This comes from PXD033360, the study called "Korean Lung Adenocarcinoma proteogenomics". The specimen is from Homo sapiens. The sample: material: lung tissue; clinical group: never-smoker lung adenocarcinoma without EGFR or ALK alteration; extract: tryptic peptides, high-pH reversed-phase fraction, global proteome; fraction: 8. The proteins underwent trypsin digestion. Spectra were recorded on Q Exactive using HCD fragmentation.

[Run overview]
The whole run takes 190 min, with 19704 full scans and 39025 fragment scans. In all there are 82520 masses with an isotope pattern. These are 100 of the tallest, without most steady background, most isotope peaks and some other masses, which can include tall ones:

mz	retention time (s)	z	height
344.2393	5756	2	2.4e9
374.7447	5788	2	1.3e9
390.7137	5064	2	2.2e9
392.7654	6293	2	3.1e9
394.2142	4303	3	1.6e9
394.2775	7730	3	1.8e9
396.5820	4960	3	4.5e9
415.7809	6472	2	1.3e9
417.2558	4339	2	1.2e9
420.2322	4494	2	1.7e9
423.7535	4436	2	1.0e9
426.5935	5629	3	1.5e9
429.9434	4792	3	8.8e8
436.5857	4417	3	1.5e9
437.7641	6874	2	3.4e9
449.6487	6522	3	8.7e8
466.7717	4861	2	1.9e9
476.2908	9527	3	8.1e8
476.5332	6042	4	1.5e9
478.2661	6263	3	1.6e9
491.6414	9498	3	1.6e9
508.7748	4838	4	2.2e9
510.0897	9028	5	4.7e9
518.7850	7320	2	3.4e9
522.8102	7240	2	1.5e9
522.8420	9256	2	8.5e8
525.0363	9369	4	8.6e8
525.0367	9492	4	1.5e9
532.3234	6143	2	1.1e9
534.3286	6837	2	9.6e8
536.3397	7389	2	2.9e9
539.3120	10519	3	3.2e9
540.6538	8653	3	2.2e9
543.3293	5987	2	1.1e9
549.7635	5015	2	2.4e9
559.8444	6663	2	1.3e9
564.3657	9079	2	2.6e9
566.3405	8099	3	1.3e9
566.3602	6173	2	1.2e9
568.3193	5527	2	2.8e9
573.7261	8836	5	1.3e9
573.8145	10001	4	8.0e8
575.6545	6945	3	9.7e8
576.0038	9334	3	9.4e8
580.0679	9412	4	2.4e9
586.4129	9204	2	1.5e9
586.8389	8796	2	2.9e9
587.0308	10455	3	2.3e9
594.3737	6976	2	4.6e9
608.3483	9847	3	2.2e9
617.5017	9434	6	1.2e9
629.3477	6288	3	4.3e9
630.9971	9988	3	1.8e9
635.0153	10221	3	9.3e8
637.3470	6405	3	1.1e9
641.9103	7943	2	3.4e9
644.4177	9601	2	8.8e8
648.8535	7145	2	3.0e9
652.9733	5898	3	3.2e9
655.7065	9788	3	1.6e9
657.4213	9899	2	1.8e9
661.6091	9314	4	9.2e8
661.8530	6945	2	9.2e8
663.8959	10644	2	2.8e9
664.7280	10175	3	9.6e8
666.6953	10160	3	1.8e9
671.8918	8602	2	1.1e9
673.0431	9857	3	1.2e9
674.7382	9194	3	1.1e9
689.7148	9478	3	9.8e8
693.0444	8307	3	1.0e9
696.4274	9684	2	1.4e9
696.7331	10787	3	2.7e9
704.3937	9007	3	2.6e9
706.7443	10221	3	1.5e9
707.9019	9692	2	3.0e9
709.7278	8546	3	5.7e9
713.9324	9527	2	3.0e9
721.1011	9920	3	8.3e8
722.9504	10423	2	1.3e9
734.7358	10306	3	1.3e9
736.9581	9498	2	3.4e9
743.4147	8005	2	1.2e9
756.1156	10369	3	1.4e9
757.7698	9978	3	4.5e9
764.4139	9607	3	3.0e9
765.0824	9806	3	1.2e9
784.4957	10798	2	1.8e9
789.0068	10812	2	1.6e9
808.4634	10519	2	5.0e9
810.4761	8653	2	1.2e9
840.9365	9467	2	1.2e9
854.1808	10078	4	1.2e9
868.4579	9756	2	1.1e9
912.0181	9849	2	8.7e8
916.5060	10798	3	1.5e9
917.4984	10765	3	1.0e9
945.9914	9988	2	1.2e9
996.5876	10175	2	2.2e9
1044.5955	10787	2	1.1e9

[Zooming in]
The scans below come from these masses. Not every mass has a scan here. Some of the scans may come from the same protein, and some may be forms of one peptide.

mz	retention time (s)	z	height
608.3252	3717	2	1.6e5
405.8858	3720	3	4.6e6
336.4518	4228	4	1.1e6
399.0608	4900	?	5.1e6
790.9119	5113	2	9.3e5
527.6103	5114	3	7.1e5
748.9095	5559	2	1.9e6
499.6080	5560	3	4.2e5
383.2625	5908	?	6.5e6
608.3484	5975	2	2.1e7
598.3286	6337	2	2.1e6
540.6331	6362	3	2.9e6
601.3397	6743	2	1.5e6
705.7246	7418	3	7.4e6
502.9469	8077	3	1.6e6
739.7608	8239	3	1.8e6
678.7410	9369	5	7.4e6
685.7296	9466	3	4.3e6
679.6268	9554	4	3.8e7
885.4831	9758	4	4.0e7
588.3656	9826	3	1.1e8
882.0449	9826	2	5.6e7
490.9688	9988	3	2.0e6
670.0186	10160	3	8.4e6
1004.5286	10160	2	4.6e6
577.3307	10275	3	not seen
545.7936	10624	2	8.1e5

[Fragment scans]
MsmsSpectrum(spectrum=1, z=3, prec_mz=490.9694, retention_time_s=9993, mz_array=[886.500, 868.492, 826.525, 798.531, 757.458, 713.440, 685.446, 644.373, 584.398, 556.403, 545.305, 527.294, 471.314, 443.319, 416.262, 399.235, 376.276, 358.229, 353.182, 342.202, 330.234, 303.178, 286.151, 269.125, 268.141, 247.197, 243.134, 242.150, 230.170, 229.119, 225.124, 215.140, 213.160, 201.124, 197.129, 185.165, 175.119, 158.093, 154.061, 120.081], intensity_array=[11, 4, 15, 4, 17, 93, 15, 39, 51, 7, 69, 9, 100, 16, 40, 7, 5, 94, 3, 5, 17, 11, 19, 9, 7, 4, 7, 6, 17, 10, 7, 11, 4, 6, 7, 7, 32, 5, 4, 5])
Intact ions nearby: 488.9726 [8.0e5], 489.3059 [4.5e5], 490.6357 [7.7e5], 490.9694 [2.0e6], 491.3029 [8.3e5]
Best candidate: (+229.16)-QLLELVELQR with an M+1 precursor
Confidence: 99%
Source protein: 3'-5' exoribonuclease HELZ2 (HELZ2, Q9BYK8)
Peaks accounted for:
158.093,y1-NH3
175.119,y1
185.165,int. LV-CO
201.124,int. VE-CO
213.160,int. LV
215.140,int. LE-CO
225.124,int. LE-H2O
229.119,int. VE
230.170,whole tag
242.150,int. LQ
243.134,int. LE
286.151,y2-NH3
303.178,y2
330.234,a1
342.202,int. ELV
358.229,b1
399.235,y3-NH3
416.262,y3
443.319,a2
471.314,b2
527.294,y4-H2O
545.305,y4
556.403,a3
584.398,b3
644.373,y5
685.446,a4
713.440,b4
757.458,y6
798.531,a5
826.525,b5
868.492,y7-H2O
886.500,y7

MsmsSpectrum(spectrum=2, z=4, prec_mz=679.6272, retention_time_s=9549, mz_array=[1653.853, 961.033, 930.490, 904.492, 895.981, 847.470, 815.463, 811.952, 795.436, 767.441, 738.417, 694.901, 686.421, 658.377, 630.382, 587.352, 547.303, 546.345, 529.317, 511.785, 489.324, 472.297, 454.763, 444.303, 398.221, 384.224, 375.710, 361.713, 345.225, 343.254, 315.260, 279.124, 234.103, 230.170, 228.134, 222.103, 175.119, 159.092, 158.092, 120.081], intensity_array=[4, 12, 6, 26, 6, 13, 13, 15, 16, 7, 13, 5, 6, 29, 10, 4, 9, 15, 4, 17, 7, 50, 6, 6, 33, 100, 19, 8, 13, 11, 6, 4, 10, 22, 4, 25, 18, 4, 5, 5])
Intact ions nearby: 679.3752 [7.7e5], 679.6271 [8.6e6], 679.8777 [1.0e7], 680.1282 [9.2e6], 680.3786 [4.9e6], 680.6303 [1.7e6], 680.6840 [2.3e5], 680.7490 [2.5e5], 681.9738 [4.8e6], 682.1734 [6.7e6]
Best candidate: (+229.16)-IEWHLNAFSTK(+229.16)DEVIEAVR
Confidence: 99%
Source protein: Collagen alpha-1(XIV) chain (COL14A1, Q05707)
Peaks accounted for:
120.081,immonium F
158.092,y1-NH3
159.092,immonium W
175.119,y1
228.134,int. LN
230.170,whole tag
315.260,a1
343.254,b1
345.225,y3
398.221,b4^2+
444.303,a2
454.763,b5^2+
472.297,b2
511.785,b6^2+
546.345,int. STK(+229.16)
547.303,b7^2+
587.352,y5
630.382,a3
658.377,b3
686.421,y6
694.901,y10^2+
738.417,y11^2+
767.441,a4
795.436,b4
811.952,y12^2+
815.463,y7
847.470,y13^2+
895.981,y14-NH3^2+
904.492,y14^2+
930.490,y8
961.033,y15^2+

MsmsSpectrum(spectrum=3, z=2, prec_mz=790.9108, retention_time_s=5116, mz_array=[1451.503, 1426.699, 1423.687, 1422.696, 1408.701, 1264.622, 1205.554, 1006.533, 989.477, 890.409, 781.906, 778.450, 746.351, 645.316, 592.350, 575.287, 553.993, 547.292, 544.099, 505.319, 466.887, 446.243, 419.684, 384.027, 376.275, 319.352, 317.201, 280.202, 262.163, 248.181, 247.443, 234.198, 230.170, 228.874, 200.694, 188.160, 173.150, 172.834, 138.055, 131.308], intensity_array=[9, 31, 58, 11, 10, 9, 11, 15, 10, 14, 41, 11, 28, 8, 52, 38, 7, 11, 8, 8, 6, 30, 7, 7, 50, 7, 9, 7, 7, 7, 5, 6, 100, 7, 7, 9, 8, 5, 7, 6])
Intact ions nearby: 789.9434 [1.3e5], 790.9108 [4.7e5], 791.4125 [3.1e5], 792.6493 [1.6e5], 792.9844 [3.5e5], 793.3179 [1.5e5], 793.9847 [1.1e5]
Best candidate: (+229.16)-SEEGNGSVSEK(+229.16)
Confidence: 99%
Source protein: Phosphatase and actin regulator 2 (PHACTR2, O75167)
Peaks accounted for:
230.170,whole tag
317.201,b1
376.275,y1
446.243,b2
505.319,y2
547.292,a3
575.287,b3
592.350,y3
746.351,b5
778.450,y5
781.906,parent-H2O^2+
890.409,b7
989.477,b8
1006.533,y8
1205.554,b10
1264.622,y10

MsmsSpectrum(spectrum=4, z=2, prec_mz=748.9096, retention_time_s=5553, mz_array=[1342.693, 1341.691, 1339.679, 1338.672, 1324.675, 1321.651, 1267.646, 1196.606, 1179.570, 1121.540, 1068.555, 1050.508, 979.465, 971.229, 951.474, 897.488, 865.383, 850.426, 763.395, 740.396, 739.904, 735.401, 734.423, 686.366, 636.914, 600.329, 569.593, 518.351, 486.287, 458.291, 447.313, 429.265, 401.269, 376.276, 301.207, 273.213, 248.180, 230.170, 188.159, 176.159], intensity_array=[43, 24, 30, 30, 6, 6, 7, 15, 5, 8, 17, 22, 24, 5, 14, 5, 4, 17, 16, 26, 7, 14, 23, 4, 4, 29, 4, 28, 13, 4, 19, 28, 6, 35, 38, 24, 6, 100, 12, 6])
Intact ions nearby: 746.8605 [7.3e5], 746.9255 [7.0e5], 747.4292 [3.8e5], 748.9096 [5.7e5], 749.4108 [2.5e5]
Best candidate: (+229.16)-AQGNYSEAAK(+229.16)
Confidence: 99%
Source protein: Clathrin heavy chain 1 (CLTC, Q00610)
Peaks accounted for:
230.170,whole tag
273.213,a1
301.207,b1
376.276,y1
401.269,a2
429.265,b2
447.313,y2
458.291,a3
486.287,b3
518.351,y3
600.329,b4
734.423,y5
735.401,a5
739.904,parent-H2O^2+
740.396,parent-NH3^2+
763.395,b5
850.426,b6
897.488,y6
951.474,a7
979.465,b7
1050.508,b8
1068.555,y8
1121.540,b9
1179.570,y9-NH3
1196.606,y9

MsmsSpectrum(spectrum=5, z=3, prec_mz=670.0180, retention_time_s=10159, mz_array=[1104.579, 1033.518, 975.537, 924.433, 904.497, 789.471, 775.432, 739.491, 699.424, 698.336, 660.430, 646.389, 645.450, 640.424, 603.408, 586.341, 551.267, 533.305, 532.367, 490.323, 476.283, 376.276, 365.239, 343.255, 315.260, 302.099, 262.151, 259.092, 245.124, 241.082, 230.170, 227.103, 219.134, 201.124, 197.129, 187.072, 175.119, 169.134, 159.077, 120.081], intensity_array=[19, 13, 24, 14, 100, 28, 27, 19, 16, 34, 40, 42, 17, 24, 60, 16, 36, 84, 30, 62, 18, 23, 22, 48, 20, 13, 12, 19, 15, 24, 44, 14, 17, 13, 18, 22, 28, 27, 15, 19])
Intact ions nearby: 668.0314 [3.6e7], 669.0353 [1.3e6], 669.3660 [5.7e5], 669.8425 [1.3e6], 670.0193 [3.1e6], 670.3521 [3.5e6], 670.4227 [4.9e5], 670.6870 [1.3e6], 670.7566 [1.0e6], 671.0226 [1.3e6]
Best candidate: (+229.16)-IFLGEDAEEEIGTLSR
Confidence: 99%
Source protein: Retinoblastoma-like protein 2 (RBL2, Q08999)
Peaks accounted for:
120.081,immonium F
159.077,int. GT
175.119,y1
187.072,int. GE
201.124,int. LS
230.170,whole tag
241.082,int. EE-H2O
245.124,y2-NH3
259.092,int. EE
262.151,y2
302.099,int. GED
315.260,a1
343.255,b1
476.283,y4
490.323,b2
533.305,y5
603.408,b3
646.389,y6
660.430,b4
775.432,y7
789.471,b5
904.497,b6
975.537,b7
1033.518,y9
1104.579,b8

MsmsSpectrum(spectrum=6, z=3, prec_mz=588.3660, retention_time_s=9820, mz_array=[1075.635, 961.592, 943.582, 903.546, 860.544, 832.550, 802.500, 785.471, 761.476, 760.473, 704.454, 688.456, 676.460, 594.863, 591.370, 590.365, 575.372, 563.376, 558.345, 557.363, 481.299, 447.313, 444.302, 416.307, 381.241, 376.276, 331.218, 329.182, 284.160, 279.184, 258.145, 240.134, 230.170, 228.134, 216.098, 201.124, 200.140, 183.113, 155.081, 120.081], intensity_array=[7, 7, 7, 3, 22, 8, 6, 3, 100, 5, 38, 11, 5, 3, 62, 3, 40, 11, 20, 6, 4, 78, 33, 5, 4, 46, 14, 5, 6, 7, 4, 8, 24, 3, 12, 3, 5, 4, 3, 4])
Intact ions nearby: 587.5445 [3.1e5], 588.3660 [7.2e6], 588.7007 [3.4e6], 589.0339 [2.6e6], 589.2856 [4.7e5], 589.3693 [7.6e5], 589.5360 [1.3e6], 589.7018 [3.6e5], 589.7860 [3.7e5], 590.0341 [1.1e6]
Best candidate: (+229.16)-TLFLGVTNLQAK(+229.16)
Confidence: 99%
Source protein: Collagen alpha-1(XIV) chain (COL14A1, Q05707)
Peaks accounted for:
120.081,immonium F
183.113,int. VT-H2O
200.140,int. NL-CO
201.124,int. VT
216.098,int. TN
228.134,int. NL
230.170,whole tag
240.134,int. GVT-H2O
258.145,int. GVT
329.182,int. TNL
331.218,b1
376.276,y1
416.307,a2
444.302,b2
447.313,y2
557.363,y3-H2O
558.345,y3-NH3
563.376,a3
575.372,y3
591.370,b3
676.460,a4
688.456,y4
704.454,b4
761.476,b5
785.471,y5-NH3
802.500,y5
832.550,a6
860.544,b6
903.546,y6
943.582,b7-H2O
961.592,b7
1075.635,b8

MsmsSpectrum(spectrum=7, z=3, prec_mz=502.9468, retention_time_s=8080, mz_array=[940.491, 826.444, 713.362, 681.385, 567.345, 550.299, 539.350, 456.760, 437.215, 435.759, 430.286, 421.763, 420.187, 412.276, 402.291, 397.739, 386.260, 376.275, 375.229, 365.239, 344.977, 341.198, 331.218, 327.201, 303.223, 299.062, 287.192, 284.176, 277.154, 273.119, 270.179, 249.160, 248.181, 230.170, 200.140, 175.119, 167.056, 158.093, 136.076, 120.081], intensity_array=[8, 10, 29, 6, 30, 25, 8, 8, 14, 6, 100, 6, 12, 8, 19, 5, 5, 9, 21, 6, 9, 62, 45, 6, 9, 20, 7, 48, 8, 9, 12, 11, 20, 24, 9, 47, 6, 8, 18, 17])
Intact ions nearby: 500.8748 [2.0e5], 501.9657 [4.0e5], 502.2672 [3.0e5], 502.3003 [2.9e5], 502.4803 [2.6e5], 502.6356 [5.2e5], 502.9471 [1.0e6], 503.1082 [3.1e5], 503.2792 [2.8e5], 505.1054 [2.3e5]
Best candidate: (+229.16)-TVHNLYLFDR
Confidence: 99%
Source protein: Trafficking protein particle complex subunit 1 (TRAPPC1, Q9Y5R8)
Peaks accounted for:
120.081,immonium F
136.076,immonium Y
158.093,y1-NH3
175.119,y1
230.170,whole tag
249.160,int. LY-CO
273.119,y2-NH3
277.154,int. LY
284.176,b3^2+
303.223,a1
331.218,b1
341.198,b4^2+
397.739,b5^2+
402.291,a2
412.276,b2-H2O
420.187,y3-NH3
430.286,b2
437.215,y3
539.350,a3
550.299,y4
567.345,b3
681.385,b4
713.362,y5
826.444,y6
940.491,y7

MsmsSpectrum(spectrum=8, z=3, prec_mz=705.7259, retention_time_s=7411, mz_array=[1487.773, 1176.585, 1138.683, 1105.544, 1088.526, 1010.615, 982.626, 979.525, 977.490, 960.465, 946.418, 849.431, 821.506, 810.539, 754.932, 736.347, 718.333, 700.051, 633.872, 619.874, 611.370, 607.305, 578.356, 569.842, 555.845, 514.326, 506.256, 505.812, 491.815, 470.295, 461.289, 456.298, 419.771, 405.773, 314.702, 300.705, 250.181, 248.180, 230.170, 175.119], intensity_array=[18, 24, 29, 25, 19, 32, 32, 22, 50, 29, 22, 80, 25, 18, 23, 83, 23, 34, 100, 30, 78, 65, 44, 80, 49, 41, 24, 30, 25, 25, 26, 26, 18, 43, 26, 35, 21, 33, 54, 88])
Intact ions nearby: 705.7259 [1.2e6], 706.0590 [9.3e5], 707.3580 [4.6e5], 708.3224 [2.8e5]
Best candidate: (+229.16)-IREPLTAQQLETTTER
Confidence: 99%
Source protein: Coiled-coil and C2 domain-containing protein 1A (CC2D1A, Q6P1N0)
Peaks accounted for:
175.119,y1
230.170,whole tag
250.181,b2^2+
314.702,b3^2+
419.771,b5^2+
461.289,b6-H2O^2+
470.295,b6^2+
505.812,b7^2+
506.256,y4
569.842,b8^2+
607.305,y5
611.370,b3-NH3
633.872,b9^2+
700.051,parent-NH3^3+
718.333,y6-H2O
736.347,y6
754.932,b11^2+
821.506,b5-NH3
849.431,y7
960.465,y8-NH3
977.490,y8
982.626,a7
1010.615,b7
1088.526,y9-NH3
1105.544,y9
1138.683,b8
1176.585,y10
1487.773,y13

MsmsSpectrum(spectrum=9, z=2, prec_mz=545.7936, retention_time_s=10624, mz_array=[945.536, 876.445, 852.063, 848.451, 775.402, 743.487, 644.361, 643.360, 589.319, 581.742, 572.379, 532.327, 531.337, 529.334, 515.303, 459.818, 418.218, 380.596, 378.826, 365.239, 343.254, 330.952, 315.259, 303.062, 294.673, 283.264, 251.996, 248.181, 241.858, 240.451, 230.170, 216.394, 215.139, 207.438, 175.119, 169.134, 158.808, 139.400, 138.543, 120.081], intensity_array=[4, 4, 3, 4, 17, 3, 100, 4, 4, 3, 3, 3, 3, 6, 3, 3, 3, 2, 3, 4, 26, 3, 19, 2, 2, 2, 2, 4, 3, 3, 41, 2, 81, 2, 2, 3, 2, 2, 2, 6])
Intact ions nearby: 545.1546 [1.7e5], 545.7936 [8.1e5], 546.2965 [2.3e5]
Best candidate: (+229.16)-IWDMTPV
Confidence: 75%
Also possible: (+229.16)-LWDMTPV (10%)
The I/L forms fit the peaks equally well.
Source protein: WD repeat and FYVE domain-containing protein 1 (WDFY1, Q8IWB7) (or a close relative)
Fragments explained for the first candidate:
215.139,y2
230.170,whole tag
315.259,a1
343.254,b1
529.334,b2
644.361,b3
775.402,b4
848.451,a5
876.445,b5

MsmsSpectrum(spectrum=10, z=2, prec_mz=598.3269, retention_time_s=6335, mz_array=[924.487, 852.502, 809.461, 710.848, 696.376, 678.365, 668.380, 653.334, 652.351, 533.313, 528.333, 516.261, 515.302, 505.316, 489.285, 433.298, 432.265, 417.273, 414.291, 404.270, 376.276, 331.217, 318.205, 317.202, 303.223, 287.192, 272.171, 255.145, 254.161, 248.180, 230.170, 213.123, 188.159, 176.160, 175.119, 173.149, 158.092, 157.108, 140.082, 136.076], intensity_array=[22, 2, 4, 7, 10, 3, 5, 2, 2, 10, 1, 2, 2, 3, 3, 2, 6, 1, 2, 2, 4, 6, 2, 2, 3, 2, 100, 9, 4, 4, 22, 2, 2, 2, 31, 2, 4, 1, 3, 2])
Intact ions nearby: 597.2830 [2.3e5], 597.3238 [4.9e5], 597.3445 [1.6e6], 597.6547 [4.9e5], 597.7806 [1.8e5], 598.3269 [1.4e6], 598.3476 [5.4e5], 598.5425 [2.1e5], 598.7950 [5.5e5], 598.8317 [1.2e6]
Best candidate: (+229.16)-TTTYIDPR
Confidence: 99%
Source protein: E3 ubiquitin-protein ligase Itchy homolog (ITCH, Q96J02)
Peaks accounted for:
136.076,immonium Y
157.108,y1-H2O
158.092,y1-NH3
175.119,y1
230.170,whole tag
254.161,y2-H2O
255.145,y2-NH3
272.171,y2
303.223,a1
331.217,b1
404.270,a2
432.265,b2
505.316,a3
515.302,b3-H2O
533.313,b3
668.380,a4
678.365,b4-H2O
696.376,b4
809.461,b5
924.487,b6

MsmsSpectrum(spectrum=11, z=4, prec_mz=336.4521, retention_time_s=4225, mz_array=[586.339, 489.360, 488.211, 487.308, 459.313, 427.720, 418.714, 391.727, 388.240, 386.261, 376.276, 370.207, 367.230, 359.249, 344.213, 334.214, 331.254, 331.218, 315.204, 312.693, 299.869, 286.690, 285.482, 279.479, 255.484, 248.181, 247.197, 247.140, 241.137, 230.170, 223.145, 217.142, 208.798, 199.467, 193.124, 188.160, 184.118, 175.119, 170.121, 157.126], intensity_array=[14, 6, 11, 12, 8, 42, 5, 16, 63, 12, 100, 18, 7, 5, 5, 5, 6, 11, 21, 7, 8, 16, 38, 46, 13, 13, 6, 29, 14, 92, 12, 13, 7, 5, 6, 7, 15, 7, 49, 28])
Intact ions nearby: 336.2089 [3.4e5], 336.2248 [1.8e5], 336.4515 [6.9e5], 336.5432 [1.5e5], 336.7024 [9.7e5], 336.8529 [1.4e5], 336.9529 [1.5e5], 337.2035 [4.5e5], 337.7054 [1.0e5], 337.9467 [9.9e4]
Best candidate: (+229.16)-HTRDDLK(+229.16)
Confidence: 95%
Source protein: Cyclin-L1 (CCNL1, Q9UK58)
Peaks accounted for:
184.118,b1^2+
208.798,b3^3+
230.170,whole tag
247.140,b4^3+
285.482,b5^3+
312.693,b3^2+
359.249,y1-NH3
367.230,b1
370.207,b4^2+
376.276,y1
418.714,b5-H2O^2+
427.720,b5^2+
488.211,int. TRDD
489.360,y2

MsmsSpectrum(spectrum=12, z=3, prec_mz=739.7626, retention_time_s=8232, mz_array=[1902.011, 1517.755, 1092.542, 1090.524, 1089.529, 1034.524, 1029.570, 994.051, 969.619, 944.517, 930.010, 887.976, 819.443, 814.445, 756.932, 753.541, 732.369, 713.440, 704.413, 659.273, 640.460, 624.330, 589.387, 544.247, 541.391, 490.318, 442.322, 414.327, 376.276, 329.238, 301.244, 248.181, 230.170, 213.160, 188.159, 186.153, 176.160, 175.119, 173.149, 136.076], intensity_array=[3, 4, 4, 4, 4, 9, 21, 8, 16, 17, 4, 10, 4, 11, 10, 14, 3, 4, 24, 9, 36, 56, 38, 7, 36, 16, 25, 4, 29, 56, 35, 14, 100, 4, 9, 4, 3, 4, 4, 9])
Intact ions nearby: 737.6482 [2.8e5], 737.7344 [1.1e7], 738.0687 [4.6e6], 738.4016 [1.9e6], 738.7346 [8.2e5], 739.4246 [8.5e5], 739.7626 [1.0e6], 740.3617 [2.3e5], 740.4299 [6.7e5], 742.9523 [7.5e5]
Best candidate: (+229.16)-VIVVITDGRSQDDVNK(+229.16) with an M+1 precursor
Confidence: 99%
Source protein: Collagen alpha-1(XIV) chain (COL14A1, Q05707)
Peaks accounted for:
213.160,int. IV
230.170,whole tag
301.244,a1
329.238,b1
376.276,y1
414.327,a2
442.322,b2
490.318,y2
541.391,b3
589.387,y3
624.330,y9^2+
640.460,b4
704.413,y4
732.369,y11^2+
753.541,b5
756.932,b12^2+
814.445,b13^2+
819.443,y5
887.976,y14^2+
944.517,y15^2+
969.619,b7
1034.524,y7

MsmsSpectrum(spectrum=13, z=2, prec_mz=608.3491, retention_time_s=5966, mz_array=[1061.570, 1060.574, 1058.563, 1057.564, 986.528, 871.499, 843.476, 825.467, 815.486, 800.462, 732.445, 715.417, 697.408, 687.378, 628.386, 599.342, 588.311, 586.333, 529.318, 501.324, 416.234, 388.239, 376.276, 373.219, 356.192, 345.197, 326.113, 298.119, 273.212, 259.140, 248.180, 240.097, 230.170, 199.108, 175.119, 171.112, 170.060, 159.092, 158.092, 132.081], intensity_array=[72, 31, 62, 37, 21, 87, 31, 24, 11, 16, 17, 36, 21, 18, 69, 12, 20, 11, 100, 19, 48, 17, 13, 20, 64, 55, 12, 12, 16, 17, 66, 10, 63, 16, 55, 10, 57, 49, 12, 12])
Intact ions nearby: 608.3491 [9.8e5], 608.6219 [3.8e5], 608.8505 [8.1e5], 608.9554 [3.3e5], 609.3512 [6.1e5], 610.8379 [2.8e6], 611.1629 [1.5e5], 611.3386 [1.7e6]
Best candidate: (+229.16)-DALVSQPTR
Confidence: 99%
Source protein: Collagen alpha-1(XIV) chain (COL14A1, Q05707)
Peaks accounted for:
158.092,y1-NH3
171.112,int. PT-CO
175.119,y1
199.108,int. PT
230.170,whole tag
259.140,y2-NH3
345.197,b1
356.192,y3-NH3
373.219,y3
388.239,a2
416.234,b2
501.324,a3
529.318,b3
588.311,y5
599.342,parent-H2O^2+
628.386,b4
687.378,y6
697.408,b5-H2O
715.417,b5
800.462,y7
815.486,a6
825.467,b6-H2O
843.476,b6
871.499,y8

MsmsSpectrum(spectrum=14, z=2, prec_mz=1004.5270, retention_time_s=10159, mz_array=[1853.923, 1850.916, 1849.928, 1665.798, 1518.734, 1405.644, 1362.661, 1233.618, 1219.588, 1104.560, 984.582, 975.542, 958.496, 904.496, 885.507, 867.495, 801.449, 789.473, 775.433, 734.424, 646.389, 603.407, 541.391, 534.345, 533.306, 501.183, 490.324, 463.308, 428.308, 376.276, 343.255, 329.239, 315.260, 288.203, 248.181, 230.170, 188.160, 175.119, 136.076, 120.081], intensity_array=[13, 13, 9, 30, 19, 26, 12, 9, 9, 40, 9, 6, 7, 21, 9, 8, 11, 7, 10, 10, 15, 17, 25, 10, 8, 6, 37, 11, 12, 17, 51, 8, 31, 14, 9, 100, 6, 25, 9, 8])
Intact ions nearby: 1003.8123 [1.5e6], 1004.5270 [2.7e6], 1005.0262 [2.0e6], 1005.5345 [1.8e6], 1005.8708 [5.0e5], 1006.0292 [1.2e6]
The same neutral mass as scan 5, in a different charge state and at about the same time. The peaks in common include that scan's b3, b5, b6, b7, y1, y5, y6 and y7.
Best candidate: (+229.16)-IFLGEDAEEEIGTLSR
Confidence: 99%
Source protein: Retinoblastoma-like protein 2 (RBL2, Q08999)
Peaks accounted for:
120.081,immonium F
175.119,y1
230.170,whole tag
315.260,a1
343.255,b1
490.324,b2
533.306,y5
603.407,b3
646.389,y6
775.433,y7
789.473,b5
904.496,b6
975.542,b7
1219.588,y11
1233.618,b9
1362.661,b10
1405.644,y13
1518.734,y14
1665.798,y15

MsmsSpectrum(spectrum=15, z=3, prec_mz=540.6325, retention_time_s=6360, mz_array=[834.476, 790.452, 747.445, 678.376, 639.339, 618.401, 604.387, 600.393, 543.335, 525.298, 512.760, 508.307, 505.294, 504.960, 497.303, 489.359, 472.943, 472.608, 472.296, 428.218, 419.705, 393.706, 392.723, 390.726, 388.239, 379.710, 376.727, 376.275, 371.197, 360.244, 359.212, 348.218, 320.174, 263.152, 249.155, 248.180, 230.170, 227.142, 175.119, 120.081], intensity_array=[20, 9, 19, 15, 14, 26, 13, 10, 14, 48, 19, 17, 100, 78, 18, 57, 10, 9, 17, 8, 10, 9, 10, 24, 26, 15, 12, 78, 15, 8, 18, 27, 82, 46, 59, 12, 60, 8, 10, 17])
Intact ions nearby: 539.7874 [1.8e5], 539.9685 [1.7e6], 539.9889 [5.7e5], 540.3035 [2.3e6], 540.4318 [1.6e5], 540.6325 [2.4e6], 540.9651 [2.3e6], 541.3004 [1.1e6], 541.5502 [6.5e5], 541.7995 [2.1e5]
Best candidate: (+229.16)-GTHNFSEELK(+229.16)
Confidence: 99%
Source protein: Interleukin-1 receptor-associated kinase 1 (IRAK1, P51617)
Peaks accounted for:
120.081,immonium F
230.170,whole tag
263.152,b3^2+
320.174,b4^2+
360.244,a2
376.275,y1
388.239,b2
393.706,b5^2+
428.218,b6-H2O^2+
489.359,y2
497.303,a3
525.298,b3
600.393,y3-H2O
618.401,y3
639.339,b4
747.445,y4
834.476,y5

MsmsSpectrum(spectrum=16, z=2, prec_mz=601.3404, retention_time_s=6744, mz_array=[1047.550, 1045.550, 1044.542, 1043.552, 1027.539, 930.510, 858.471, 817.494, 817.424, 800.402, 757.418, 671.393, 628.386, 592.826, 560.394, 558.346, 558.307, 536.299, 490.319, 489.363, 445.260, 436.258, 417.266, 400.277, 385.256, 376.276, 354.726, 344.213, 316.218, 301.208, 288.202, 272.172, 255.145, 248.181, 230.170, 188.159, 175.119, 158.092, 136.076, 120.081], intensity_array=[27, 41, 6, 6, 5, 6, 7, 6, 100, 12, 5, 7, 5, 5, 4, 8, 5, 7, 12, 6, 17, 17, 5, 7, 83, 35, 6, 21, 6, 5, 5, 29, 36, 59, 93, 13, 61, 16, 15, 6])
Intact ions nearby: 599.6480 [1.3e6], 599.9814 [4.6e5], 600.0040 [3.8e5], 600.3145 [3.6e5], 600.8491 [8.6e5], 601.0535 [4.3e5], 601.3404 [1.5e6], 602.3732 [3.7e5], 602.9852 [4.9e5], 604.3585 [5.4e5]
Best candidate: (+229.16)-NTLGSDLPR
Confidence: 99%
Source protein: Maternal embryonic leucine zipper kinase (MELK, Q14680)
Peaks accounted for:
158.092,y1-NH3
175.119,y1
230.170,whole tag
255.145,y2-NH3
272.172,y2
316.218,a1
344.213,b1
385.256,y3
417.266,a2
445.260,b2
558.346,b3
592.826,parent-NH3^2+
757.418,y7
800.402,b6-NH3
817.424,b6
858.471,y8
930.510,b7

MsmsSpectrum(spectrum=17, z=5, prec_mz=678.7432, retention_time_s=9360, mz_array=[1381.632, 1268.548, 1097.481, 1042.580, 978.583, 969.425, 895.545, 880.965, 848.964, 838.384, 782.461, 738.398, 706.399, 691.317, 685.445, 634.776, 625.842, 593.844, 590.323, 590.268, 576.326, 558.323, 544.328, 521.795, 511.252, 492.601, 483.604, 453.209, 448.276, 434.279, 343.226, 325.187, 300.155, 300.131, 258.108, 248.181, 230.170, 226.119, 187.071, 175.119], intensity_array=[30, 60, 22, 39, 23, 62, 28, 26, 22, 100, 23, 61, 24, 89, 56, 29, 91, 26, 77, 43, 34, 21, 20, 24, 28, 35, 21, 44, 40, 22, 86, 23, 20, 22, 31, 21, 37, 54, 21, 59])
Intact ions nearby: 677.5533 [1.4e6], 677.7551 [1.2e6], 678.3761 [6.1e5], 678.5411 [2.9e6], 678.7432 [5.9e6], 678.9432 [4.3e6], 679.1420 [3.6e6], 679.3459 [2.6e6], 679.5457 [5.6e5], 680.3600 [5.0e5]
Best candidate: (+229.16)-LLEM(+15.99)NLM(+15.99)HAPQVADAILGNQMFTHYDR
Confidence: 90%
Source protein: Clathrin heavy chain 1 (CLTC, Q00610)
Peaks accounted for:
175.119,y1
230.170,whole tag
258.108,int. ADA
300.131,int. GNQ
300.155,int. DAI
325.187,int. PQV
453.209,y3
511.252,int. PQVAD
590.268,y4
634.776,y10^2+
691.317,y5
782.461,b5-CH4SO
838.384,y6
895.545,b6-CH4SO
969.425,y7
1042.580,b7-CH4SO
1097.481,y8
1268.548,y10
1381.632,y11

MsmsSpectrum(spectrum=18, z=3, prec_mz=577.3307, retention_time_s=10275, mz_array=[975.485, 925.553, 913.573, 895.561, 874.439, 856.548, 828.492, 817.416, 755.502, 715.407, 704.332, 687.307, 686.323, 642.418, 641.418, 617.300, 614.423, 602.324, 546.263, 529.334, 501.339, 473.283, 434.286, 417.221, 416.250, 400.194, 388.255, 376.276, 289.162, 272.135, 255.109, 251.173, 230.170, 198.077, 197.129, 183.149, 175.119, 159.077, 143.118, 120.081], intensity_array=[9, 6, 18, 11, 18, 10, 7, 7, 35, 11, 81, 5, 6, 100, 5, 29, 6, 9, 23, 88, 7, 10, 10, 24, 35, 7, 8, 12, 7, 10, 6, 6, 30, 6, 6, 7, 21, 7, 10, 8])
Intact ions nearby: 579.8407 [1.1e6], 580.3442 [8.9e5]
Best candidate: (+229.16)-WLLLTGISAQ(+0.98)QNR
Confidence: 98%
Source protein: Clathrin heavy chain 1 (CLTC, Q00610)
Peaks accounted for:
159.077,int. TG
175.119,y1
230.170,whole tag
272.135,y2-NH3
289.162,y2
388.255,a1
400.194,y3-NH3
416.250,b1
417.221,y3
501.339,a2
529.334,b2
546.263,y4
614.423,a3
617.300,y5
642.418,b3
686.323,y6-H2O
687.307,y6-NH3
704.332,y6
755.502,b4
817.416,y7
856.548,b5
874.439,y8
895.561,b6-H2O
913.573,b6
975.485,y9

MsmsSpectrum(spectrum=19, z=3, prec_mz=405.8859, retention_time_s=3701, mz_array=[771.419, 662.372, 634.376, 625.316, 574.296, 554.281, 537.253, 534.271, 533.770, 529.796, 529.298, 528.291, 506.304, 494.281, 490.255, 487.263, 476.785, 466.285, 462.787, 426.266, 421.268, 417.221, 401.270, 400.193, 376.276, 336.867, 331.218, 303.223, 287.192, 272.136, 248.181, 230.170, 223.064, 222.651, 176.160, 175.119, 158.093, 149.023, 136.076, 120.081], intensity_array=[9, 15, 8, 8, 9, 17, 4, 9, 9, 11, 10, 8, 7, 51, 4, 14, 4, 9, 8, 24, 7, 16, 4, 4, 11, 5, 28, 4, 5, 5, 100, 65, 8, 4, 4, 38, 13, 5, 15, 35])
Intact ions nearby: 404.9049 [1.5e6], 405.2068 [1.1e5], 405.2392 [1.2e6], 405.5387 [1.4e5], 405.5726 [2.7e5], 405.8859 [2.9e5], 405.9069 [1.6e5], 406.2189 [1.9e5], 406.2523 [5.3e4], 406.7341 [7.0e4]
Best candidate: (+229.16)-TYPAHQNR
Confidence: 99%
Source protein: WD repeat and FYVE domain-containing protein 1 (WDFY1, Q8IWB7)
Peaks accounted for:
136.076,immonium Y
158.093,y1-NH3
175.119,y1
230.170,whole tag
272.136,y2-NH3
303.223,a1
331.218,b1
400.193,y3-NH3
417.221,y3
466.285,a2
494.281,b2
537.253,y4-NH3
554.281,y4
625.316,y5
634.376,a4
662.372,b4

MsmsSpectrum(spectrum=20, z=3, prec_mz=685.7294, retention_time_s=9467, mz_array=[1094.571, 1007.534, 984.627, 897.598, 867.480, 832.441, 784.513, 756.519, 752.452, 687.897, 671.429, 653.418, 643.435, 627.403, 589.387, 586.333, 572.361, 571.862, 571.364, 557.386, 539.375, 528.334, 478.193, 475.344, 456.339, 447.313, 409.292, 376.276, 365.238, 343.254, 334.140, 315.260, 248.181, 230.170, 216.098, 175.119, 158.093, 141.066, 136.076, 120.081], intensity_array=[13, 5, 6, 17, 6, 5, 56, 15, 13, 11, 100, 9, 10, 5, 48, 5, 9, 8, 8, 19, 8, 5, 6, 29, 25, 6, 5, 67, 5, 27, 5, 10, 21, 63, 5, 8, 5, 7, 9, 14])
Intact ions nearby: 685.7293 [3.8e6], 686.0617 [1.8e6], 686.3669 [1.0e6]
Best candidate: (+229.16)-LITNLLSGM(+15.99)DYNVK(+229.16)
Confidence: 90%
Source protein: Collagen alpha-1(XIV) chain (COL14A1, Q05707)
Peaks accounted for:
136.076,immonium Y
216.098,int. TN
230.170,whole tag
315.260,a1
343.254,b1
376.276,y1
456.339,b2
475.344,y2
539.375,b3-H2O
557.386,b3
572.361,y3-NH3
589.387,y3
643.435,a4
653.418,b4-H2O
671.429,b4
752.452,y4
756.519,a5
784.513,b5
867.480,y5
897.598,b6
984.627,b7
1007.534,y7-CH4SO
1094.571,y8-CH4SO

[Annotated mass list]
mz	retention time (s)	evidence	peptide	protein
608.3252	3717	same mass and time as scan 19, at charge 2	(+229.16)-TYPAHQNR	WDFY1
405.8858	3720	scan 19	(+229.16)-TYPAHQNR	WDFY1
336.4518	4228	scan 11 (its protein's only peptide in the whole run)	(+229.16)-HTRDDLK(+229.16)	CCNL1 (rests on one peptide)
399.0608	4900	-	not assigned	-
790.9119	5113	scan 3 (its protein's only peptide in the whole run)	(+229.16)-SEEGNGSVSEK(+229.16)	PHACTR2 (rests on one peptide)
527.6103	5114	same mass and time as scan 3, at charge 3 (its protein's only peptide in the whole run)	(+229.16)-SEEGNGSVSEK(+229.16)	PHACTR2 (rests on one peptide)
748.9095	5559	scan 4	(+229.16)-AQGNYSEAAK(+229.16)	CLTC
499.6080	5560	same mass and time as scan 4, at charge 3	(+229.16)-AQGNYSEAAK(+229.16)	CLTC
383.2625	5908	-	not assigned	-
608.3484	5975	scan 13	(+229.16)-DALVSQPTR	COL14A1
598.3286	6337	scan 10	(+229.16)-TTTYIDPR	ITCH
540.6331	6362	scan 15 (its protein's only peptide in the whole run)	(+229.16)-GTHNFSEELK(+229.16)	IRAK1 (rests on one peptide)
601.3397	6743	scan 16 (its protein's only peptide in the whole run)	(+229.16)-NTLGSDLPR	MELK (rests on one peptide)
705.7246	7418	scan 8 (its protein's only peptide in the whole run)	(+229.16)-IREPLTAQQLETTTER	CC2D1A (rests on one peptide)
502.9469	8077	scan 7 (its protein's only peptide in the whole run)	(+229.16)-TVHNLYLFDR	TRAPPC1 (rests on one peptide)
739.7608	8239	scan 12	(+229.16)-VIVVITDGRSQDDVNK(+229.16) with an M+1 precursor	COL14A1
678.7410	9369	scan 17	(+229.16)-LLEM(+15.99)NLM(+15.99)HAPQVADAILGNQMFTHYDR	CLTC
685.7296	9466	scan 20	(+229.16)-LITNLLSGM(+15.99)DYNVK(+229.16)	COL14A1
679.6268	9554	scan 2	(+229.16)-IEWHLNAFSTK(+229.16)DEVIEAVR	COL14A1
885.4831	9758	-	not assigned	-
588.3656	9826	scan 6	(+229.16)-TLFLGVTNLQAK(+229.16)	COL14A1
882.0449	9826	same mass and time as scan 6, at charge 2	(+229.16)-TLFLGVTNLQAK(+229.16)	COL14A1
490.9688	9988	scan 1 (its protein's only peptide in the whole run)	(+229.16)-QLLELVELQR with an M+1 precursor	HELZ2 (rests on one peptide)
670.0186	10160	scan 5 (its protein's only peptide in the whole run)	(+229.16)-IFLGEDAEEEIGTLSR	RBL2 (rests on one peptide)
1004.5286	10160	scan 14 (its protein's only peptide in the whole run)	(+229.16)-IFLGEDAEEEIGTLSR	RBL2 (rests on one peptide)
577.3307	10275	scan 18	(+229.16)-WLLLTGISAQ(+0.98)QNR	CLTC
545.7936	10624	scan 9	(+229.16)-IWDMTPV (I or L uncertain)	WDFY1 (or a close relative)

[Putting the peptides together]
- Scans 2, 6, 12, 13 and 20: 5 peptides of Collagen alpha-1(XIV) chain (COL14A1, Q05707). These scans cover residues 208-226, 885-898, 917-928, 1137-1152 and 1267-1275 of its 1796 residues.
- Scans 4, 17 and 18: 3 peptides of Clathrin heavy chain 1 (CLTC, Q00610). These scans cover residues 164-176, 373-382 and 584-610 of its 1675 residues.
- Scans 9 and 19: 2 peptides of WD repeat and FYVE domain-containing protein 1 (WDFY1, Q8IWB7). These scans cover residues 109-116 and 392-398 of its 410 residues. 1 of the peptides could also come from a close relative.